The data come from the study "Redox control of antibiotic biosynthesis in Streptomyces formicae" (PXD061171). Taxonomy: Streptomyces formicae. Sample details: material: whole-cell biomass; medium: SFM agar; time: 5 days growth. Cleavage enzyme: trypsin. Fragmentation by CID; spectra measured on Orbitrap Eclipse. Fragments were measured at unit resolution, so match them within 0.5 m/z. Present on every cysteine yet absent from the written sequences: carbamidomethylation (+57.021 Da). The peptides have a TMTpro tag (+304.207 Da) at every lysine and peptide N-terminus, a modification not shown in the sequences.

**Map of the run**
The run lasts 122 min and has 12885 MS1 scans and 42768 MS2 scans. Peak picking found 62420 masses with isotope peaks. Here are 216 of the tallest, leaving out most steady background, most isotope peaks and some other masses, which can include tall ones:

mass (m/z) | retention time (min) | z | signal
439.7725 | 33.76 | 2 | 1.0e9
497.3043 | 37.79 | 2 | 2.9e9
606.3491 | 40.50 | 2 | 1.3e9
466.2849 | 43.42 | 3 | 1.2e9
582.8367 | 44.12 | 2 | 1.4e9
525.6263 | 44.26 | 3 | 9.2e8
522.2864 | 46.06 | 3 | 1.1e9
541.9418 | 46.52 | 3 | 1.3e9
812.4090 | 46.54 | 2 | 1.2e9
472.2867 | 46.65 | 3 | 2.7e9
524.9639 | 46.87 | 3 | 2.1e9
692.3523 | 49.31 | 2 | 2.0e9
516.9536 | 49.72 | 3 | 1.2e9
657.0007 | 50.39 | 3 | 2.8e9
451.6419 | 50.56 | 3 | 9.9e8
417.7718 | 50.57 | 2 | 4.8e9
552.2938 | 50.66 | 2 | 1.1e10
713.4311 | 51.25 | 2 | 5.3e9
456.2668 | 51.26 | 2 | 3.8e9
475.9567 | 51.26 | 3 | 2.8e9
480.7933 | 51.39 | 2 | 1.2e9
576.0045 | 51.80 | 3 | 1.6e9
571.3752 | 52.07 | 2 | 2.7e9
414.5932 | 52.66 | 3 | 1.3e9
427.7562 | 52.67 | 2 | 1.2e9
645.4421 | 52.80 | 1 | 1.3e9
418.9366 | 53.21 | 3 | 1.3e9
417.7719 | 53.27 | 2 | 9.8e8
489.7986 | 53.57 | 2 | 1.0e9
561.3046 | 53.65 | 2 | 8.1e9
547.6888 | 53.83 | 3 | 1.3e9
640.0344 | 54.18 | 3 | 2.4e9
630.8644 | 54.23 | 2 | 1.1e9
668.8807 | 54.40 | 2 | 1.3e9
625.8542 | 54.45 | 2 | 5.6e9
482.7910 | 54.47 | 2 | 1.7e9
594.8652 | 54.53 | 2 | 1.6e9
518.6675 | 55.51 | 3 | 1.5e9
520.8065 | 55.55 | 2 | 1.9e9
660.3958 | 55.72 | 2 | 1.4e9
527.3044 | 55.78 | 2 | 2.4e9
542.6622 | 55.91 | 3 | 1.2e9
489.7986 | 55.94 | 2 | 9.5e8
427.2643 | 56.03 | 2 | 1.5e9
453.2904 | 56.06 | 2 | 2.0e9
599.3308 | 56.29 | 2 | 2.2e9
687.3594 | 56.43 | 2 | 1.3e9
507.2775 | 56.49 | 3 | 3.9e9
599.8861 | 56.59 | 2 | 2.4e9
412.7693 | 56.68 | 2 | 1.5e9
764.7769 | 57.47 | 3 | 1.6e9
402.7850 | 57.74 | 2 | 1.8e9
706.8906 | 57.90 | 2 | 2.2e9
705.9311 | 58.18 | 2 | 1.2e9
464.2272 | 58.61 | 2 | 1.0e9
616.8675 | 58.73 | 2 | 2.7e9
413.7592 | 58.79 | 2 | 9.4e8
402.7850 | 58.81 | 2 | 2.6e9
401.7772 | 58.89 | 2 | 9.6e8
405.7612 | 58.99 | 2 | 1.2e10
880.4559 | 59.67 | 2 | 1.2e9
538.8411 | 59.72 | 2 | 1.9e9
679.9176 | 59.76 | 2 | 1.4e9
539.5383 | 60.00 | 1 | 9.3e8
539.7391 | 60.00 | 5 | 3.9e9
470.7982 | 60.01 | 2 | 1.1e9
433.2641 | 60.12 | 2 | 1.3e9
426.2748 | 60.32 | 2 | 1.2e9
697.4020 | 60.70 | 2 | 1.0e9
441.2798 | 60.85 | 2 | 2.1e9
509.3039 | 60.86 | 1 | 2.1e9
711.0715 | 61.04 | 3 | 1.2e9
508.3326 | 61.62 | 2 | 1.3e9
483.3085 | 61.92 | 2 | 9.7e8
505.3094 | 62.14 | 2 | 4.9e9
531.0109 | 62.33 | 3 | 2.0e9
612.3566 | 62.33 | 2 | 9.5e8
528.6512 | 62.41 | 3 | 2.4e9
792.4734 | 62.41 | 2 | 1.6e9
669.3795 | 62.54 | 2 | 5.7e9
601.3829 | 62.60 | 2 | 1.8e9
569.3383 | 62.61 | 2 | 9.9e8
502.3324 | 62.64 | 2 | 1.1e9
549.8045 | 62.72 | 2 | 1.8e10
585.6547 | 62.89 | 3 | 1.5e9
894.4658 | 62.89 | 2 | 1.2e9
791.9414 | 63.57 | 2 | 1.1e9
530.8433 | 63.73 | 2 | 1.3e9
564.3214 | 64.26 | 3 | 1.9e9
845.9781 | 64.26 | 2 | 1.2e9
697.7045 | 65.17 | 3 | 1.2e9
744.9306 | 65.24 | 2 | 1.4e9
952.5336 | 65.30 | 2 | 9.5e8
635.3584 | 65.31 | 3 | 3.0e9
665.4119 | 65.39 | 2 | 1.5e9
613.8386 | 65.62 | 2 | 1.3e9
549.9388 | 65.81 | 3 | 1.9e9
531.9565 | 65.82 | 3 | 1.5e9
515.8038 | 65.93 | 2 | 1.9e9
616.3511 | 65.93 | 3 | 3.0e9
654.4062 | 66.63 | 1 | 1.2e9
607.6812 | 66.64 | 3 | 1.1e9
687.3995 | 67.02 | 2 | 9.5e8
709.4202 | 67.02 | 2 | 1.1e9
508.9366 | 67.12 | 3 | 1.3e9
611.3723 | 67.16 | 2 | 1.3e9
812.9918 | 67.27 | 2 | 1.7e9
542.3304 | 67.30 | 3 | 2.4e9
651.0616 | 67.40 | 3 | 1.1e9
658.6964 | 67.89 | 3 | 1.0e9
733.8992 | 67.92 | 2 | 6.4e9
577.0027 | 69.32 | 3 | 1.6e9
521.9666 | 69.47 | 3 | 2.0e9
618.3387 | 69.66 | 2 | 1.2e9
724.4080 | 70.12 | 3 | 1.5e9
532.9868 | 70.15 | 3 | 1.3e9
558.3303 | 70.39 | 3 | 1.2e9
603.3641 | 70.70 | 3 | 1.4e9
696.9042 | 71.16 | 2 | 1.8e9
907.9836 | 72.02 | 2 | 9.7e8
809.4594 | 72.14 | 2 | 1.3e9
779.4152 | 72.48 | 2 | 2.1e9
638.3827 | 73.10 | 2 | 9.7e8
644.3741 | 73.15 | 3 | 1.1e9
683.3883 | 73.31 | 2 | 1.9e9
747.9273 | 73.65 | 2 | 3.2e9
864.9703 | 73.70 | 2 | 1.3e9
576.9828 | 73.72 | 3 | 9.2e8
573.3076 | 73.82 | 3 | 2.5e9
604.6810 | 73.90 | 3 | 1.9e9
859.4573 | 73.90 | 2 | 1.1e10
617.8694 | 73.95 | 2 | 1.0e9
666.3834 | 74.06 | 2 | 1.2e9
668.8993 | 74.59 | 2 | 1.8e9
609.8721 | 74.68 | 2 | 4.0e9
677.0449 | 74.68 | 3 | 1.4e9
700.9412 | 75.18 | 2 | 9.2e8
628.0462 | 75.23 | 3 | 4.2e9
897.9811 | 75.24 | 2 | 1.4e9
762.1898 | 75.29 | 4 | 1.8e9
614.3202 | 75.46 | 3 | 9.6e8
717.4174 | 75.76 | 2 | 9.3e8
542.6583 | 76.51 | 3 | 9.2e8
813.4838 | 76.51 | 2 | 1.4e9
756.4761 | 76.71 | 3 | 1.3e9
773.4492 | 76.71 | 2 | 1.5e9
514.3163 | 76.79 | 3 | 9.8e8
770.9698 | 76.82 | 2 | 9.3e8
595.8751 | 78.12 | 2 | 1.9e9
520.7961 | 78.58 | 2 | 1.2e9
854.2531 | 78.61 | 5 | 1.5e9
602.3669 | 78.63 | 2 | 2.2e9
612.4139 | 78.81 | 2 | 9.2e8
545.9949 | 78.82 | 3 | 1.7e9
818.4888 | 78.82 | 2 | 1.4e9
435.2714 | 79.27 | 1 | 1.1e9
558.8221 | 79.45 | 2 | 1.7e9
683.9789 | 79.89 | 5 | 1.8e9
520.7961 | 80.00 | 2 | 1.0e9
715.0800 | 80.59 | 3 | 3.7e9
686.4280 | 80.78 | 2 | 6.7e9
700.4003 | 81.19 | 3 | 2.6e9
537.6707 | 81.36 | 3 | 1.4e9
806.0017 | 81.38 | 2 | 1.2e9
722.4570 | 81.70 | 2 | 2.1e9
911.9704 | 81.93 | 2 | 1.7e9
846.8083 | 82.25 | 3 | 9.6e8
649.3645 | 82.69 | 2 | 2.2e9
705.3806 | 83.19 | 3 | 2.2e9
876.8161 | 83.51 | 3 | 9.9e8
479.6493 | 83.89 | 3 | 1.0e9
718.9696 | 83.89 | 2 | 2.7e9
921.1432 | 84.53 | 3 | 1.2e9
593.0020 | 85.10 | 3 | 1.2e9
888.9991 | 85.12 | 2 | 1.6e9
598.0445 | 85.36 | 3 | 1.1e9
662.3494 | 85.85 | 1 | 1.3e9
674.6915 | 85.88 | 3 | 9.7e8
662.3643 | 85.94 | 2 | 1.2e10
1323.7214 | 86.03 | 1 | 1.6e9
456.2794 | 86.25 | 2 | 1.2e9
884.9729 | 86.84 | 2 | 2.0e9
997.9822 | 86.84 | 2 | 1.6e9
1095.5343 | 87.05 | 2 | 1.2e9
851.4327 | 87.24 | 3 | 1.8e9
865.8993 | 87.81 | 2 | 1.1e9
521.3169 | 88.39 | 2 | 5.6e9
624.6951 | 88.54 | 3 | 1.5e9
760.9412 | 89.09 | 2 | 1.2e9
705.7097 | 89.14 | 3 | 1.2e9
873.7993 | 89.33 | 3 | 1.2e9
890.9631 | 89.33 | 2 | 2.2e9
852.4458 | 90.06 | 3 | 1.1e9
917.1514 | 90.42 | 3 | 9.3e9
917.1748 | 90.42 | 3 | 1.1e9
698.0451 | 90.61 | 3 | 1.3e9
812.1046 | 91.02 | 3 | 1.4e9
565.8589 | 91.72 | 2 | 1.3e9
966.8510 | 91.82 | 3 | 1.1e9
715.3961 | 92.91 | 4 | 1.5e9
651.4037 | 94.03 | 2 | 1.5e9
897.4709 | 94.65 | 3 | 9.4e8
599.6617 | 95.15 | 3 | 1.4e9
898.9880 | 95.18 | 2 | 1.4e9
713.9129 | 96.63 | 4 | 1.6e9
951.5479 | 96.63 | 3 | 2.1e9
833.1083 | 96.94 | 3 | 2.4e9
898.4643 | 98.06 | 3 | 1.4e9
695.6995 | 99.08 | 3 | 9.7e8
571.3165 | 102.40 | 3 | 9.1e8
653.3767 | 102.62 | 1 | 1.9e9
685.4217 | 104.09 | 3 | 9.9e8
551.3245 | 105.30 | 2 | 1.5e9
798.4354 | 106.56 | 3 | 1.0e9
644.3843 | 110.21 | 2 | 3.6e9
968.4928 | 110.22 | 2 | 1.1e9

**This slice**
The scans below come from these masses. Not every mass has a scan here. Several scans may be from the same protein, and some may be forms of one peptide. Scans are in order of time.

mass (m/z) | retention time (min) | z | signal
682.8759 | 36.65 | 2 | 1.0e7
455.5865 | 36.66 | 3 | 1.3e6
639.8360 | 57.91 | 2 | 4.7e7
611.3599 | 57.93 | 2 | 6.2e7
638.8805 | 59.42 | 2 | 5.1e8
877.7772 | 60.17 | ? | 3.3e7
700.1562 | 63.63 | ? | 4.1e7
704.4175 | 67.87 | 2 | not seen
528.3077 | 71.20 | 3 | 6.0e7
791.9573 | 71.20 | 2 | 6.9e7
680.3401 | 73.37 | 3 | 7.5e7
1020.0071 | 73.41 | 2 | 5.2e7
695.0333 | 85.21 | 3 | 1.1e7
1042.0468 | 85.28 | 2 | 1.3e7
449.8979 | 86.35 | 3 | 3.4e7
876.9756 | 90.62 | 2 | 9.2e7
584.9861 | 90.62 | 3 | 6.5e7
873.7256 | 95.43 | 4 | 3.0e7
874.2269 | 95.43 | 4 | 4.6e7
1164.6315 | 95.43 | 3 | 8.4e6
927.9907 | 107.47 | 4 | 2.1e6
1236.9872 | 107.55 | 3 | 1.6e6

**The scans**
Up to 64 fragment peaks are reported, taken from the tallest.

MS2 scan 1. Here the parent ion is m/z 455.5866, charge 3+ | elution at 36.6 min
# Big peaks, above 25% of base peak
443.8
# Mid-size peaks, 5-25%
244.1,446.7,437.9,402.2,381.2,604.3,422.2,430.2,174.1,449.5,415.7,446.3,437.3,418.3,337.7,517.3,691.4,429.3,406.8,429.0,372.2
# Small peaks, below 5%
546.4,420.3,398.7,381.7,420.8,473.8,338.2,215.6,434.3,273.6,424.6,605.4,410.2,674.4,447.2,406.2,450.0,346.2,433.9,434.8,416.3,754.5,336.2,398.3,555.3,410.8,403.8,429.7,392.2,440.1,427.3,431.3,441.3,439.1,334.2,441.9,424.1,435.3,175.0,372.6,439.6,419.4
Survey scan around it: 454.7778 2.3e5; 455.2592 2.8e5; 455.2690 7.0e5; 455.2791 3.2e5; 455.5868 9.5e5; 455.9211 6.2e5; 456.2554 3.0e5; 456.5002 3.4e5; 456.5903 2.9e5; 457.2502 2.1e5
Interpretation: IQQSSSPGTR 99%
Protein: FAD-binding domain-containing protein (KY5_0682c, A0A291Q1T5)
Interpreted peaks: y6+ at 604.3, y4+ at 430.2, b5-H2O++ at 415.7, b1+ at 418.3, y5+ at 517.3, y7+ at 691.4, b2+ at 546.4, y6+ M+1 at 605.4, y8++ at 410.2, b3+ at 674.4, y7++ at 346.2, y4+ M+1 at 431.3, b1+ M+1 at 419.4

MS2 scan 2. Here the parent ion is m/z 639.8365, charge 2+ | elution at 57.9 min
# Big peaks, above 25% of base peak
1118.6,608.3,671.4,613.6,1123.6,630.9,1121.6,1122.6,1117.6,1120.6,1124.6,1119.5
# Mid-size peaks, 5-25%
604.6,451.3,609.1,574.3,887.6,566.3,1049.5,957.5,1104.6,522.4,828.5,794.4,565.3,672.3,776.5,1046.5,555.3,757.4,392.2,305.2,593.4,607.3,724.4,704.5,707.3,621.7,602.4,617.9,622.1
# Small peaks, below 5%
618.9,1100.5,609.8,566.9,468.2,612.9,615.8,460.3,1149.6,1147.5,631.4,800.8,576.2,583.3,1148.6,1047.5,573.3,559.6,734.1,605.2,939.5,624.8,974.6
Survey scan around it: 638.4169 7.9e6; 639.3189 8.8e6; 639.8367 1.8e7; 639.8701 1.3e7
Interpretation: STDVSYFR 99%
Protein: Starvation sensing protein RspB (KY5_0710, A0A291Q2J5)
Interpreted peaks: b3+ at 608.3, y5+ at 671.4, parent-H2O++ at 630.9, b3+ M+1 at 609.1, y7+ at 887.6, b6+ at 957.5, b7+ at 1104.6, b5+ at 794.4, y5+ M+1 at 672.3, b5-H2O+ at 776.5, y4-NH3+ at 555.3, b1+ at 392.2, y2-NH3+ at 305.2, b4+ at 707.3, y3-NH3+ at 468.2, b6-H2O+ at 939.5

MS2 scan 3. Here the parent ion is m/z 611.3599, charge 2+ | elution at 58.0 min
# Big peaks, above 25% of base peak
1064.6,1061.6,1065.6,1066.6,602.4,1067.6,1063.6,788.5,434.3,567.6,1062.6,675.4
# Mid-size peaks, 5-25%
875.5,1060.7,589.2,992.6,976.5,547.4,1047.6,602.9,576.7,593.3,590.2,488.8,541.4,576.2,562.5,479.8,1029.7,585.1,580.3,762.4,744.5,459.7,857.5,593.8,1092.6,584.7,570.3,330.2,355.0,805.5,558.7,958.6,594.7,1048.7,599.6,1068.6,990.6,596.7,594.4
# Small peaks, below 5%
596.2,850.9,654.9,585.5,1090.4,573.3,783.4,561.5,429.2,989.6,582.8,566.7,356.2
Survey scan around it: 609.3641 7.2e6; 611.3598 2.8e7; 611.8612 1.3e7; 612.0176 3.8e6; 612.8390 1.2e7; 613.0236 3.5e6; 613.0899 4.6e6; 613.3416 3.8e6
Interpretation: ELQSLTAR 99%
Protein: Uncharacterized protein (KY5_1572, A0A291Q498)
Interpreted peaks: parent-H2O++ at 602.4, y7+ at 788.5, b1+ at 434.3, y6+ or b3+ at 675.4, b5+ at 875.5, b6+ at 976.5, b2+ or y5+ at 547.4, b7+ at 1047.6, b7-H2O+ at 1029.7, b4+ at 762.4, b4-H2O+ at 744.5, b5-H2O+ at 857.5, y3-NH3+ at 330.2, b6-H2O+ at 958.6, b7+ M+1 at 1048.7

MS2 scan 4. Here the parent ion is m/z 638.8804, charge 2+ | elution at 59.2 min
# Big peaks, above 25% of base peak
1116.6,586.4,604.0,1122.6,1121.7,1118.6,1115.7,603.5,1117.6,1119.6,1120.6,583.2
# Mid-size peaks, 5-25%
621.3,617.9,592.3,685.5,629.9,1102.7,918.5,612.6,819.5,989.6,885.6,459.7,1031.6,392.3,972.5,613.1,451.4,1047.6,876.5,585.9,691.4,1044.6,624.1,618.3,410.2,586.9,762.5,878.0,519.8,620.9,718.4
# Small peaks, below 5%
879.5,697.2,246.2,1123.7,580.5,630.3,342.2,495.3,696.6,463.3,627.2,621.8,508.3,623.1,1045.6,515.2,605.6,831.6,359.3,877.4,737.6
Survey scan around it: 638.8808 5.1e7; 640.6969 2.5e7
Interpretation: SAEVAGVALR 99%
Protein: Starvation sensing protein RspB (KY5_0710, A0A291Q2J5)
Interpreted peaks: y6+ at 586.4, b3+ at 592.3, y7+ at 685.5, parent-H2O++ at 629.9, b9+ at 1102.7, b7+ at 918.5, b6+ at 819.5, b8+ at 989.6, y9+ at 885.6, b1+ at 392.3, b4+ at 691.4, b5+ at 762.5, y3-NH3+ at 342.2, b2+ at 463.3, y5+ at 515.2, y3+ at 359.3

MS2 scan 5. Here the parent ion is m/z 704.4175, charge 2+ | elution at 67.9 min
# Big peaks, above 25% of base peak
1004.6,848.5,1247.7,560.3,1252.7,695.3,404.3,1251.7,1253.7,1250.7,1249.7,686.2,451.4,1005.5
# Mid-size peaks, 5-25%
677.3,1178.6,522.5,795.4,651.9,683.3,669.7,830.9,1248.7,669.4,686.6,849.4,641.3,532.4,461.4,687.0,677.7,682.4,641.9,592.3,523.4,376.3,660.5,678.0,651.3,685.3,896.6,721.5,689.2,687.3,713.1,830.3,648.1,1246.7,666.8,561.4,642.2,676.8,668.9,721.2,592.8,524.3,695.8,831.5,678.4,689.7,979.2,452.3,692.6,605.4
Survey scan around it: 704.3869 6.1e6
Interpretation: VGVPVQTFTR 99%
Protein: FAD-binding domain-containing protein (KY5_0682c, A0A291Q1T5)
Interpreted peaks: y9+ at 1004.6, y7+ at 848.5, b3+ at 560.3, parent-H2O++ at 695.3, b1+ at 404.3, y9+ M+1 at 1005.5, y7+ M+1 at 849.4, a3+ at 532.4, b2+ at 461.4, a1+ at 376.3, b3+ M+1 at 561.4, y4+ at 524.3

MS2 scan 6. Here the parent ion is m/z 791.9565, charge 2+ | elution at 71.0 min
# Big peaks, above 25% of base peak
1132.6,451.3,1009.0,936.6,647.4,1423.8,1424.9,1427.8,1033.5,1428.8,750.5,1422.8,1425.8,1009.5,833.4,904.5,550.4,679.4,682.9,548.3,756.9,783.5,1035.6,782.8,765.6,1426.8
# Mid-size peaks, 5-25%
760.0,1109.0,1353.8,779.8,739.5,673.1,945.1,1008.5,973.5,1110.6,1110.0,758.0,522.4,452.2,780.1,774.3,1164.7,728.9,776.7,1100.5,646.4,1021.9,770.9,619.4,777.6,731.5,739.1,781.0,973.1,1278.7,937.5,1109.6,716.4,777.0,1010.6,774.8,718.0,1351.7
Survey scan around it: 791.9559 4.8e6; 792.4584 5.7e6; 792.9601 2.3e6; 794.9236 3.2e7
Interpretation: NEVWAEVK 99%
Protein: ABC-type xenobiotic transporter (KY5_2255, A0A291Q705)
Interpreted peaks: b7+ at 1132.6, y1+ at 451.3, y5+ at 936.6, b3+ at 647.4, b6+ at 1033.5, y4+ at 750.5, b4+ at 833.4, b5+ at 904.5, y2+ at 550.4, y3+ at 679.4, b2+ at 548.3, y6+ at 1035.6, parent-H2O++ at 782.8, y1+ M+1 at 452.2, y7+ at 1164.7, a3+ at 619.4, y5+ M+1 at 937.5

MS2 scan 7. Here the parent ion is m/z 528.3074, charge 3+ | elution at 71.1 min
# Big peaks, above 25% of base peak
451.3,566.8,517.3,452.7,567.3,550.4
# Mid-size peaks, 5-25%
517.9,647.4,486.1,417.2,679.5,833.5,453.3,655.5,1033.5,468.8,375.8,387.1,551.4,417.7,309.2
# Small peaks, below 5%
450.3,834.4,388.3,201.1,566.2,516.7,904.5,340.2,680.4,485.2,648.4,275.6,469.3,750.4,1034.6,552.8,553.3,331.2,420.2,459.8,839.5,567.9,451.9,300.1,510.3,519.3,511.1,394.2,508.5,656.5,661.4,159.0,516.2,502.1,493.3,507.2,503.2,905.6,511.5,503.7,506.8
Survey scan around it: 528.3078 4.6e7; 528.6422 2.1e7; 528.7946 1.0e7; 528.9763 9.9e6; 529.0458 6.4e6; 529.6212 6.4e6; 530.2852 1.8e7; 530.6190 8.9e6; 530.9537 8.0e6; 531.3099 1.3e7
Same neutral mass as scan 6, at another charge and at about the same time. Shared peaks include that scan's b3+, b4+, b5+, b6+, y1+, y2+, y3+ and y4+.
Interpretation: NEVWAEVK 99%
Protein: ABC-type xenobiotic transporter (KY5_2255, A0A291Q705)
Interpreted peaks: y1+ at 451.3, b7++ at 566.8, b6++ at 517.3, b5++ at 452.7, y2+ at 550.4, b3+ at 647.4, b4++ at 417.2, y3+ at 679.5, b4+ at 833.5, b6+ at 1033.5, y5++ at 468.8, y4++ at 375.8, y2+ M+1 at 551.4, b4+ M+1 at 834.4, b5+ at 904.5, y3++ at 340.2, y3+ M+1 at 680.4, b3+ M+1 at 648.4, y4+ at 750.4, b6+ M+1 at 1034.6, y5-H2O++ at 459.8, b5+ M+1 at 905.6

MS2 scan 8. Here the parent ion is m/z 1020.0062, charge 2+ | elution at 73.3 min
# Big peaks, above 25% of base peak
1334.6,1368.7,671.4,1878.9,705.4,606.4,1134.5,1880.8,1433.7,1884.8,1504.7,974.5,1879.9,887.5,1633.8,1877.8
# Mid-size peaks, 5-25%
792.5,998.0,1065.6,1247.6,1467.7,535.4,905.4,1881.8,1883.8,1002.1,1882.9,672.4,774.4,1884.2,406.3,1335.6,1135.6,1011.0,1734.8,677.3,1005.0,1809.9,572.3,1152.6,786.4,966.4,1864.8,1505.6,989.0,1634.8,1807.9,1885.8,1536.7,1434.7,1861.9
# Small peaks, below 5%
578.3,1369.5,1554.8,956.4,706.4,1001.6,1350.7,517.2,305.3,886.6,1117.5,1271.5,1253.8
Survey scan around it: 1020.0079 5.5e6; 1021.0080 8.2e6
Compared with scan 2, this peptide measures about 760.34 Da heavier. The peaks in common include scan 2's y5+. Moved by the same mass: scan 2's b1+ to 1152.6 (b8+ here), b3+ to 1368.7 (b10+ here), b4+ to 1467.7 (b11+ here), b5+ to 1554.8 (b12+ here), b7+ to 1864.8 (b14+ here).
Interpretation: TEAVSICSTDVSYFR 99%
Protein: Starvation sensing protein RspB (KY5_0710, A0A291Q2J5)
Interpreted peaks: y11+ at 1334.6, b10+ at 1368.7, y5+ at 671.4, b4+ at 705.4, b3+ at 606.4, y9+ at 1134.5, y12+ at 1433.7, y13+ at 1504.7, y8+ at 974.5, b6-H2O+ or y7+ at 887.5, y14+ at 1633.8, b5+ at 792.5, b7+ at 1065.6, y10+ at 1247.6, b11+ at 1467.7, b2+ at 535.4, b6+ at 905.4, y5+ M+1 at 672.4, b5-H2O+ at 774.4, b1+ at 406.3, y11+ M+1 at 1335.6, y9+ M+1 at 1135.6, parent-H2O++ at 1011.0, y4+ at 572.3, b8+ at 1152.6, y6+ at 786.4, b14+ at 1864.8, y13+ M+1 at 1505.6, y14+ M+1 at 1634.8, b12-H2O+ at 1536.7, y12+ M+1 at 1434.7, a3+ at 578.3, b10+ M+1 at 1369.5, b12+ at 1554.8, y8-H2O+ at 956.4, b4+ M+1 at 706.4, b10-H2O+ at 1350.7, b2-H2O+ at 517.2, y2-NH3+ at 305.3, y9-NH3+ at 1117.5, b9+ at 1253.8

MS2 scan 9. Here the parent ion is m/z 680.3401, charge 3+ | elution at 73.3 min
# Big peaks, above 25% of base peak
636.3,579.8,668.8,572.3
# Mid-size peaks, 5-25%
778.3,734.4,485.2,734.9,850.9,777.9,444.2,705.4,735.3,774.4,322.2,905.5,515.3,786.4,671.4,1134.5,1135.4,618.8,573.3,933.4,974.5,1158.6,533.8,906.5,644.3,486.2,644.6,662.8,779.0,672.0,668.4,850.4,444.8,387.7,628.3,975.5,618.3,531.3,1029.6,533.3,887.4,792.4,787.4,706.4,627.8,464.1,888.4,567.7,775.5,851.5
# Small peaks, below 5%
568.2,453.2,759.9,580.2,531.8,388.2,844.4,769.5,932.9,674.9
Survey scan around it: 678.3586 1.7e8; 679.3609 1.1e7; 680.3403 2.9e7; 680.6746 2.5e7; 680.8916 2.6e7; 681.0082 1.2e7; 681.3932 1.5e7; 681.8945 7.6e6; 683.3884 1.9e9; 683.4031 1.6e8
Same neutral mass as scan 8, at another charge and at about the same time. Recurring here: that scan's b4+, b5+, b6+, y4+, y5+, y6+, y8+ and y9+.
Interpretation: TEAVSICSTDVSYFR 99%
Protein: Starvation sensing protein RspB (KY5_0710, A0A291Q2J5)
Interpreted peaks: y4+ at 572.3, b12++ at 778.3, b11++ at 734.4, y3+ at 485.2, y7++ at 444.2, b4+ at 705.4, b5-H2O+ at 774.4, y2+ at 322.2, b6+ at 905.5, y6+ at 786.4, y5+ at 671.4, y9+ at 1134.5, y9+ M+1 at 1135.4, y4+ M+1 at 573.3, b14++ at 933.4, y8+ at 974.5, b7++ at 533.8, y3+ M+1 at 486.2, b13-H2O++ at 850.4, y8+ M+1 at 975.5, y7+ at 887.4, b5+ at 792.4, y6+ M+1 at 787.4, b4+ M+1 at 706.4, b5-H2O+ M+1 at 775.5

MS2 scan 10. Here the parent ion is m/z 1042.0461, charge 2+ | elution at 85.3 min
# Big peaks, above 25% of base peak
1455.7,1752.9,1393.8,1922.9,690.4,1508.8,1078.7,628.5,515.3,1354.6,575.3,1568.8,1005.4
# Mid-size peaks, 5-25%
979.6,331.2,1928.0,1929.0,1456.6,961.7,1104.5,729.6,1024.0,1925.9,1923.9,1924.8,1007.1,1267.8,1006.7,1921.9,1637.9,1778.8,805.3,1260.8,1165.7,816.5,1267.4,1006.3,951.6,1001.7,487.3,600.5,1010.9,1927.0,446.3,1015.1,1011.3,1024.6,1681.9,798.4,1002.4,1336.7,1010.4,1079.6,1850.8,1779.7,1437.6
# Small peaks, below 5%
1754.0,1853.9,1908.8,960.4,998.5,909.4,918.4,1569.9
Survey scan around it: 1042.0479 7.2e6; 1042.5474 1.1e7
Interpretation: PLITSYVSLDDEDGVR 99%
Protein: Starvation sensing protein RspB (KY5_0710, A0A291Q2J5)
Interpreted peaks: y13+ at 1455.7, b13+ at 1752.9, b10+ at 1393.8, y6+ at 690.4, b11+ at 1508.8, b7+ at 1078.7, b3+ at 628.5, b2+ at 515.3, y12+ at 1354.6, y5+ at 575.3, y14+ at 1568.8, y9+ at 1005.4, b6+ at 979.6, y3+ at 331.2, y13+ M+1 at 1456.6, b6-H2O+ at 961.7, y10+ at 1104.5, b4+ at 729.6, y11+ at 1267.8, b12+ at 1637.9, y7+ at 805.3, b9-H2O+ at 1260.8, b8+ at 1165.7, b5+ at 816.5, y9+ M+1 at 1006.3, a6+ at 951.6, a2+ at 487.3, a3+ at 600.5, y4+ at 446.3, y15+ at 1681.9, b5-H2O+ at 798.4, y12-H2O+ at 1336.7, b7+ M+1 at 1079.6, y13-H2O+ at 1437.6, b13+ M+1 at 1754.0, y8+ at 918.4, y14+ M+1 at 1569.9

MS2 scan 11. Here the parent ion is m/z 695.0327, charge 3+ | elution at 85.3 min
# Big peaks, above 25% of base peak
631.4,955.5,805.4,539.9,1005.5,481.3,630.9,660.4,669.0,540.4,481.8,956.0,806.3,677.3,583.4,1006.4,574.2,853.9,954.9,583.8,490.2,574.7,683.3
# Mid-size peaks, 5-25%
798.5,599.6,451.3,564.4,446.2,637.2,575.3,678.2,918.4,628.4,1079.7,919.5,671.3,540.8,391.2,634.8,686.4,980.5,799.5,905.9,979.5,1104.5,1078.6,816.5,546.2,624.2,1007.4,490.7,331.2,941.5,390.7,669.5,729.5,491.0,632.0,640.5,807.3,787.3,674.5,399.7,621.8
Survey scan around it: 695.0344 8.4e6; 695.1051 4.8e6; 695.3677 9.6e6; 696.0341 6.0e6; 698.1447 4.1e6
Same neutral mass as scan 10, in a different charge state and at about the same time. Shared peaks include that scan's b6+, b7+, y3+, y4+, y7+, y8+, y9+ and y10+.
Interpretation: PLITSYVSLDDEDGVR 99%
Protein: Starvation sensing protein RspB (KY5_0710, A0A291Q2J5)
Interpreted peaks: b15++ at 955.5, y7+ at 805.4, y9+ at 1005.5, b9-H2O++ at 630.9, y7+ M+1 at 806.3, b8++ at 583.4, y9+ M+1 at 1006.4, b5-H2O+ at 798.5, y4+ at 446.2, y8+ at 918.4, b3+ at 628.4, b5-H2O+ M+1 at 799.5, b6+ at 979.5, y10+ at 1104.5, b7+ at 1078.6, b5+ at 816.5, y3+ at 331.2, b4+ at 729.5, y7-H2O+ at 787.3

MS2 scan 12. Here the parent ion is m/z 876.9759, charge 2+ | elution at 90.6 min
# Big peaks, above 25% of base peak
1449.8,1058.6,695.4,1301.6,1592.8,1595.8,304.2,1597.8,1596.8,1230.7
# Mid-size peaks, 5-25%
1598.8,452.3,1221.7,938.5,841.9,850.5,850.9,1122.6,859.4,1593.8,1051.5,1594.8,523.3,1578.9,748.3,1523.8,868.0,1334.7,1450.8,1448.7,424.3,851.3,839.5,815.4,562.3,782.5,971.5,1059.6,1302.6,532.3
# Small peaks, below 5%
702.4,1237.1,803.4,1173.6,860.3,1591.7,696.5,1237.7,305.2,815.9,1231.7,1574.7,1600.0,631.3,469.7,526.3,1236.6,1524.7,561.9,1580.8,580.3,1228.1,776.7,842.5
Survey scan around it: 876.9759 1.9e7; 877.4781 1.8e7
Interpretation: FAGDSGVLAVLDER 99%
Protein: Uncharacterized protein (KY5_1572, A0A291Q498)
Interpreted peaks: b12+ at 1449.8, y10+ at 1058.6, b4+ at 695.4, y13+ at 1301.6, y2+ at 304.2, y12+ at 1230.7, b1+ at 452.3, b10+ at 1221.7, b7+ at 938.5, b9+ at 1122.6, b8+ at 1051.5, b2+ at 523.3, b13+ at 1578.9, parent-H2O++ at 868.0, b11+ at 1334.7, b12+ M+1 at 1450.8, a1+ at 424.3, b6+ at 839.5, y7+ at 815.4, b3-H2O+ at 562.3, b5+ at 782.5, y9+ at 971.5, y10+ M+1 at 1059.6, y13+ M+1 at 1302.6, y4+ at 532.3, y6+ at 702.4, y11+ at 1173.6, b4+ M+1 at 696.5, y12+ M+1 at 1231.7, y5+ at 631.3, b3+ at 580.3

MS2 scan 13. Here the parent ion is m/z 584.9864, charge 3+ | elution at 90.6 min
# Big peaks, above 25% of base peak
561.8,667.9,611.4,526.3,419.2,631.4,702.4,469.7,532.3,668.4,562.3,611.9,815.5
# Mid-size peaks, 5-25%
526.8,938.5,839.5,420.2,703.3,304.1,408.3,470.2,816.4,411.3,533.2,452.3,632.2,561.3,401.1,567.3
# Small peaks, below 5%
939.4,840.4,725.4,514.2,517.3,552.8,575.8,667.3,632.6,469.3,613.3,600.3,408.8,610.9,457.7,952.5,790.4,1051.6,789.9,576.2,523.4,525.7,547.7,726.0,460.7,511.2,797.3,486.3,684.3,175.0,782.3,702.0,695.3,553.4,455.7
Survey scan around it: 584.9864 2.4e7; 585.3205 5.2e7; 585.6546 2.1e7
Same neutral mass as scan 12, in a different charge state and at about the same time. Recurring here: that scan's b6+, b7+, b8+, y2+, y4+, y5+, y6+ and y7+.
Interpretation: FAGDSGVLAVLDER 99%
Protein: Uncharacterized protein (KY5_1572, A0A291Q498)
Interpreted peaks: b9++ at 561.8, b11++ at 667.9, b10++ at 611.4, b8++ at 526.3, y3+ at 419.2, y5+ at 631.4, y6+ at 702.4, b7++ at 469.7, y4+ at 532.3, y7+ at 815.5, b7+ at 938.5, b6+ at 839.5, y3+ M+1 at 420.2, y6+ M+1 at 703.3, y2+ at 304.1, y7++ at 408.3, y7+ M+1 at 816.4, y4+ M+1 at 533.2, b1+ at 452.3, y3-H2O+ at 401.1, b7+ M+1 at 939.4, b6+ M+1 at 840.4, b12++ at 725.4, y4-H2O+ at 514.2, b8-H2O++ at 517.3, b9-H2O++ at 552.8, y5-H2O+ at 613.3, y8++ at 457.7, b8+ at 1051.6, b13++ at 789.9, b2+ at 523.4

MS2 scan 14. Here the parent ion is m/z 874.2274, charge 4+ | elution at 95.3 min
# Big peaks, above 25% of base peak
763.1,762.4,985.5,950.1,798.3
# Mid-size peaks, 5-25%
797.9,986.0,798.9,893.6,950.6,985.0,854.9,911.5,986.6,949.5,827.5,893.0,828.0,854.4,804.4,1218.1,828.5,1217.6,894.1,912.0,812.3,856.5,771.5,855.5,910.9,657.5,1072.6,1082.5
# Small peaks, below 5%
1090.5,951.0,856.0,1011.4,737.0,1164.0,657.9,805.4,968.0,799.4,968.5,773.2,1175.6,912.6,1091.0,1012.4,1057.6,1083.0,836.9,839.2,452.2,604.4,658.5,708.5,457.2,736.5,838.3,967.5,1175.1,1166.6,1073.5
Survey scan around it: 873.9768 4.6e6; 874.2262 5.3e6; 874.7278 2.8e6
Interpretation: WITVGPVGQAGTSILLAPPAADPGITEDERR selected as M+2 90%
Protein: Putative lyase (KY5_7978, A0A291QN96)
Interpreted peaks: y14++ at 762.4, b17++ at 985.5, y15++ at 798.3, b16++ at 949.5, b15++ at 893.0, y16++ at 854.4, b4+ at 804.4, y24++ at 1218.1, y17++ at 910.9, y9+ at 1072.6, b7+ at 1057.6, b2+ at 604.4, y18++ at 967.5, y9+ M+1 at 1073.5

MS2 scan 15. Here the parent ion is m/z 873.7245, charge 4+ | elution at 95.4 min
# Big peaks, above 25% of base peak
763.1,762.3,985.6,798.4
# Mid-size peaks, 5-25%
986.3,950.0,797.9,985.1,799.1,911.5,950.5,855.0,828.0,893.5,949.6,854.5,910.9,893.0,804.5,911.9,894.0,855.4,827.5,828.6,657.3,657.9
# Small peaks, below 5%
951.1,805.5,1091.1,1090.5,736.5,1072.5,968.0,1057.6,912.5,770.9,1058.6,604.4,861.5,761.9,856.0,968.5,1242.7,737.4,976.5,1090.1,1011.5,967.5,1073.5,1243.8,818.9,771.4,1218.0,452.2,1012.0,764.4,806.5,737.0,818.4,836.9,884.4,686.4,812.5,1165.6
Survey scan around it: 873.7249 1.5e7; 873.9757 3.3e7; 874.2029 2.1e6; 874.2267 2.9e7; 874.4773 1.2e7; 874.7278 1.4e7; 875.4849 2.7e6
Interpretation: WITVGPVGQAGTSILLAPPAADPGITEDERR 90%
Protein: Putative lyase (KY5_7978, A0A291QN96)
Interpreted peaks: y14++ at 762.3, y15++ at 798.4, b16++ at 950.0, b17++ at 985.1, y17++ at 911.5, y16++ at 854.5, b15++ at 893.0, b4+ at 804.5, y9+ at 1072.5, b7+ at 1057.6, b2+ at 604.4, b5+ at 861.5, b9+ at 1242.7, y21++ at 1090.1, y18++ at 967.5, y9+ M+1 at 1073.5, b9+ M+1 at 1243.8

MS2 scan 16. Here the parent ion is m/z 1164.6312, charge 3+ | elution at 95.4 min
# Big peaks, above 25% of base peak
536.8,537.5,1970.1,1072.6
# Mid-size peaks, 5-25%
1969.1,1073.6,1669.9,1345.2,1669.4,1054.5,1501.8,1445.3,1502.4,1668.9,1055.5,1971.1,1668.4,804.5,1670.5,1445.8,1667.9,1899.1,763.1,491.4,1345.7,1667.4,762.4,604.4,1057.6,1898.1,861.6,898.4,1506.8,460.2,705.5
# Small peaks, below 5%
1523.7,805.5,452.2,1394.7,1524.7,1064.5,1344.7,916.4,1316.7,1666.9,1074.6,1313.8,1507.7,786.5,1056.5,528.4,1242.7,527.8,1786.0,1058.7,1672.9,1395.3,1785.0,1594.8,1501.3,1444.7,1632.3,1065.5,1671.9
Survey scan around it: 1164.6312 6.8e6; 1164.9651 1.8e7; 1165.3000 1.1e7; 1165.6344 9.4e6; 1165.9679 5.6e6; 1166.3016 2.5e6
Same neutral mass as scan 15, in a different charge state and at about the same time. Shared peaks include scan 15's b2+, b4+, b5+, b7+, b9+, y9+ and y14++.
Interpretation: WITVGPVGQAGTSILLAPPAADPGITEDERR 99%
Protein: Putative lyase (KY5_7978, A0A291QN96)
Interpreted peaks: y9++ at 536.8, y9+ at 1072.6, b17+ at 1969.1, y9+ M+1 at 1073.6, y27++ at 1345.2, y9-H2O+ at 1054.5, y9-H2O+ M+1 at 1055.5, b4+ at 804.5, b1+ at 491.4, y14++ at 762.4, b2+ at 604.4, b7+ at 1057.6, b16+ at 1898.1, b5+ at 861.6, y14-NH3+ at 1506.8, y3+ at 460.2, b3+ at 705.5, y14+ at 1523.7, y14+ M+1 at 1524.7, b10+ at 1313.8, y14-NH3+ M+1 at 1507.7, b4-H2O+ at 786.5, b9+ at 1242.7, b15+ M+1 at 1786.0, b7+ M+1 at 1058.7, b14+ M+1 at 1672.9, b15+ at 1785.0, y15+ at 1594.8, y30++ at 1501.3, y29++ at 1444.7, b14+ at 1671.9

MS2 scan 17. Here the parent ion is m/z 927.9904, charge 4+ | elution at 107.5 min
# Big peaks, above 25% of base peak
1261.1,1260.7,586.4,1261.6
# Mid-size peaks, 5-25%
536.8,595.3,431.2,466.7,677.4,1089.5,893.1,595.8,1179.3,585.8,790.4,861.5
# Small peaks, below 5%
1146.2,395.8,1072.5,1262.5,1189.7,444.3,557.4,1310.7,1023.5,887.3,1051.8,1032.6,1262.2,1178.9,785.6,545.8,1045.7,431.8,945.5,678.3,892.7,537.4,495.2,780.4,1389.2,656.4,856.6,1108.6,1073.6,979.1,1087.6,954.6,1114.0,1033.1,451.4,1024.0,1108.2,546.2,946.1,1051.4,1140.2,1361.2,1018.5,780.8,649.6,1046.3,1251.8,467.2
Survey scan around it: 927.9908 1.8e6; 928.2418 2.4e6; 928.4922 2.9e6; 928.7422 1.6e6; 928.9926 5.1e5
Interpretation: ADADLAAGTVPAPAALVVGVGACEDADAAEVLGLVR 90%
Protein: Aminotransferase (KY5_1773, A0A291Q4X3)
Interpreted peaks: y26++ at 1261.1, b9-H2O++ at 536.8, b10++ at 595.3, b6++ at 431.2, b4+ at 677.4, b5+ at 790.4, b6+ at 861.5, b10+ at 1189.7, y4+ at 444.3, y5+ at 557.4, b20++ at 1032.6, y7+ at 785.6, b18-H2O++ at 945.5, b4+ M+1 at 678.3, y29++ at 1389.2, y6+ at 656.4, y8+ at 856.6

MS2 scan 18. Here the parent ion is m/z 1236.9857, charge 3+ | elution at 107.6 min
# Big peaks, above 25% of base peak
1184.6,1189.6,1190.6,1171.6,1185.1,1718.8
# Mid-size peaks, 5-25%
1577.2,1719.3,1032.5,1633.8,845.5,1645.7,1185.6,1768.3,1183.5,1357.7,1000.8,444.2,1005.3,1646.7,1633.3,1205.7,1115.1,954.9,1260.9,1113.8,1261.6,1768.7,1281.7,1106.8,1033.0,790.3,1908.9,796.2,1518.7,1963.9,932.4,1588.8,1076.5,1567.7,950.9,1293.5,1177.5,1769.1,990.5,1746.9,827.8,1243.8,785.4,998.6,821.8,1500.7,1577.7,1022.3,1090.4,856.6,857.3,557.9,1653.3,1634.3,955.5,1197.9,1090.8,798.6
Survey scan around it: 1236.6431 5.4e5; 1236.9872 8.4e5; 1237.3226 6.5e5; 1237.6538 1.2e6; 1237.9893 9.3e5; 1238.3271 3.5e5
The same neutral mass as scan 17, at another charge and at about the same time. Recurring here: that scan's b5+, b10+, b20++, y4+, y7+, y8+ and y26++.
Interpretation: ADADLAAGTVPAPAALVVGVGACEDADAAEVLGLVR 90%
Protein: Aminotransferase (KY5_1773, A0A291Q4X3)
Interpreted peaks: b10+ at 1189.6, b10+ M+1 at 1190.6, b10-H2O+ at 1171.6, b34++ at 1718.8, b31++ at 1577.2, b20++ at 1032.5, b32++ at 1633.8, y16+ at 1645.7, b35++ at 1768.3, y13+ or b12+ at 1357.7, y20++ at 1000.8, y4+ at 444.2, y16+ M+1 at 1646.7, b18++ at 954.9, y26++ at 1260.9, y11+ at 1113.8, b5+ at 790.3, b30-H2O++ or b30-NH3++ at 1518.7, b7+ at 932.4, y15+ at 1588.8, b31-H2O++ at 1567.7, y19++ at 950.9, y7+ at 785.4, y14-NH3+ at 1500.7, y8+ at 856.6

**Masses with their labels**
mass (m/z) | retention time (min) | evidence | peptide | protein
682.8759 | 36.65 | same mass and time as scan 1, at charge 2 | IQQSSSPGTR | FAD-binding domain-containing protein (A0A291Q1T5)
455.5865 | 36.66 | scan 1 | IQQSSSPGTR | FAD-binding domain-containing protein (A0A291Q1T5)
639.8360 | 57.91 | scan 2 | STDVSYFR | Starvation sensing protein RspB (A0A291Q2J5)
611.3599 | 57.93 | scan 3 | ELQSLTAR | Uncharacterized protein (A0A291Q498)
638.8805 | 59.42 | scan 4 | SAEVAGVALR | Starvation sensing protein RspB (A0A291Q2J5)
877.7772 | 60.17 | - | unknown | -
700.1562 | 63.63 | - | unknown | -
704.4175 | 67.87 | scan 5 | VGVPVQTFTR | FAD-binding domain-containing protein (A0A291Q1T5)
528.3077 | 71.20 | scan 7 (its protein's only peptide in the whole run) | NEVWAEVK | ABC-type xenobiotic transporter (A0A291Q705) (rests on one peptide)
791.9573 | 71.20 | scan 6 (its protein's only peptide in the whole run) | NEVWAEVK | ABC-type xenobiotic transporter (A0A291Q705) (rests on one peptide)
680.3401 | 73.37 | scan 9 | TEAVSICSTDVSYFR | Starvation sensing protein RspB (A0A291Q2J5)
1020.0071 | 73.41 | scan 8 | TEAVSICSTDVSYFR | Starvation sensing protein RspB (A0A291Q2J5)
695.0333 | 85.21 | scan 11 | PLITSYVSLDDEDGVR | Starvation sensing protein RspB (A0A291Q2J5)
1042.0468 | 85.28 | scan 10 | PLITSYVSLDDEDGVR | Starvation sensing protein RspB (A0A291Q2J5)
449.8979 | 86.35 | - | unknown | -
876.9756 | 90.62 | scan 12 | FAGDSGVLAVLDER | Uncharacterized protein (A0A291Q498)
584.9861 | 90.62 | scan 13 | FAGDSGVLAVLDER | Uncharacterized protein (A0A291Q498)
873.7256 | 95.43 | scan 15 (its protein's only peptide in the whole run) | WITVGPVGQAGTSILLAPPAADPGITEDERR | Putative lyase (A0A291QN96) (rests on one peptide)
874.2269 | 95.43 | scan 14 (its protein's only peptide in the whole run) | WITVGPVGQAGTSILLAPPAADPGITEDERR selected as M+2 | Putative lyase (A0A291QN96) (rests on one peptide)
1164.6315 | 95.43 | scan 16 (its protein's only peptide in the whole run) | WITVGPVGQAGTSILLAPPAADPGITEDERR | Putative lyase (A0A291QN96) (rests on one peptide)
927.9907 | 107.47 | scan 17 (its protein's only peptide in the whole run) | ADADLAAGTVPAPAALVVGVGACEDADAAEVLGLVR | Aminotransferase (A0A291Q4X3) (rests on one peptide)
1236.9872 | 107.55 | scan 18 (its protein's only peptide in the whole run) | ADADLAAGTVPAPAALVVGVGACEDADAAEVLGLVR | Aminotransferase (A0A291Q4X3) (rests on one peptide)

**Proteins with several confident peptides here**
- Scans 1 and 5: 2 peptides of FAD-binding domain-containing protein (KY5_0682c, A0A291Q1T5). These scans cover residues 4-13 and 114-123 of its 457 residues.
- Scans 2, 4, 8, 9, 10 and 11: 4 peptides of Starvation sensing protein RspB (KY5_0710, A0A291Q2J5). These scans cover residues 31-45, 308-317 and 328-343 of its 391 residues.
- Scans 3, 12 and 13: 2 peptides of Uncharacterized protein (KY5_1572, A0A291Q498). These scans cover residues 36-49 and 77-84 of its 125 residues.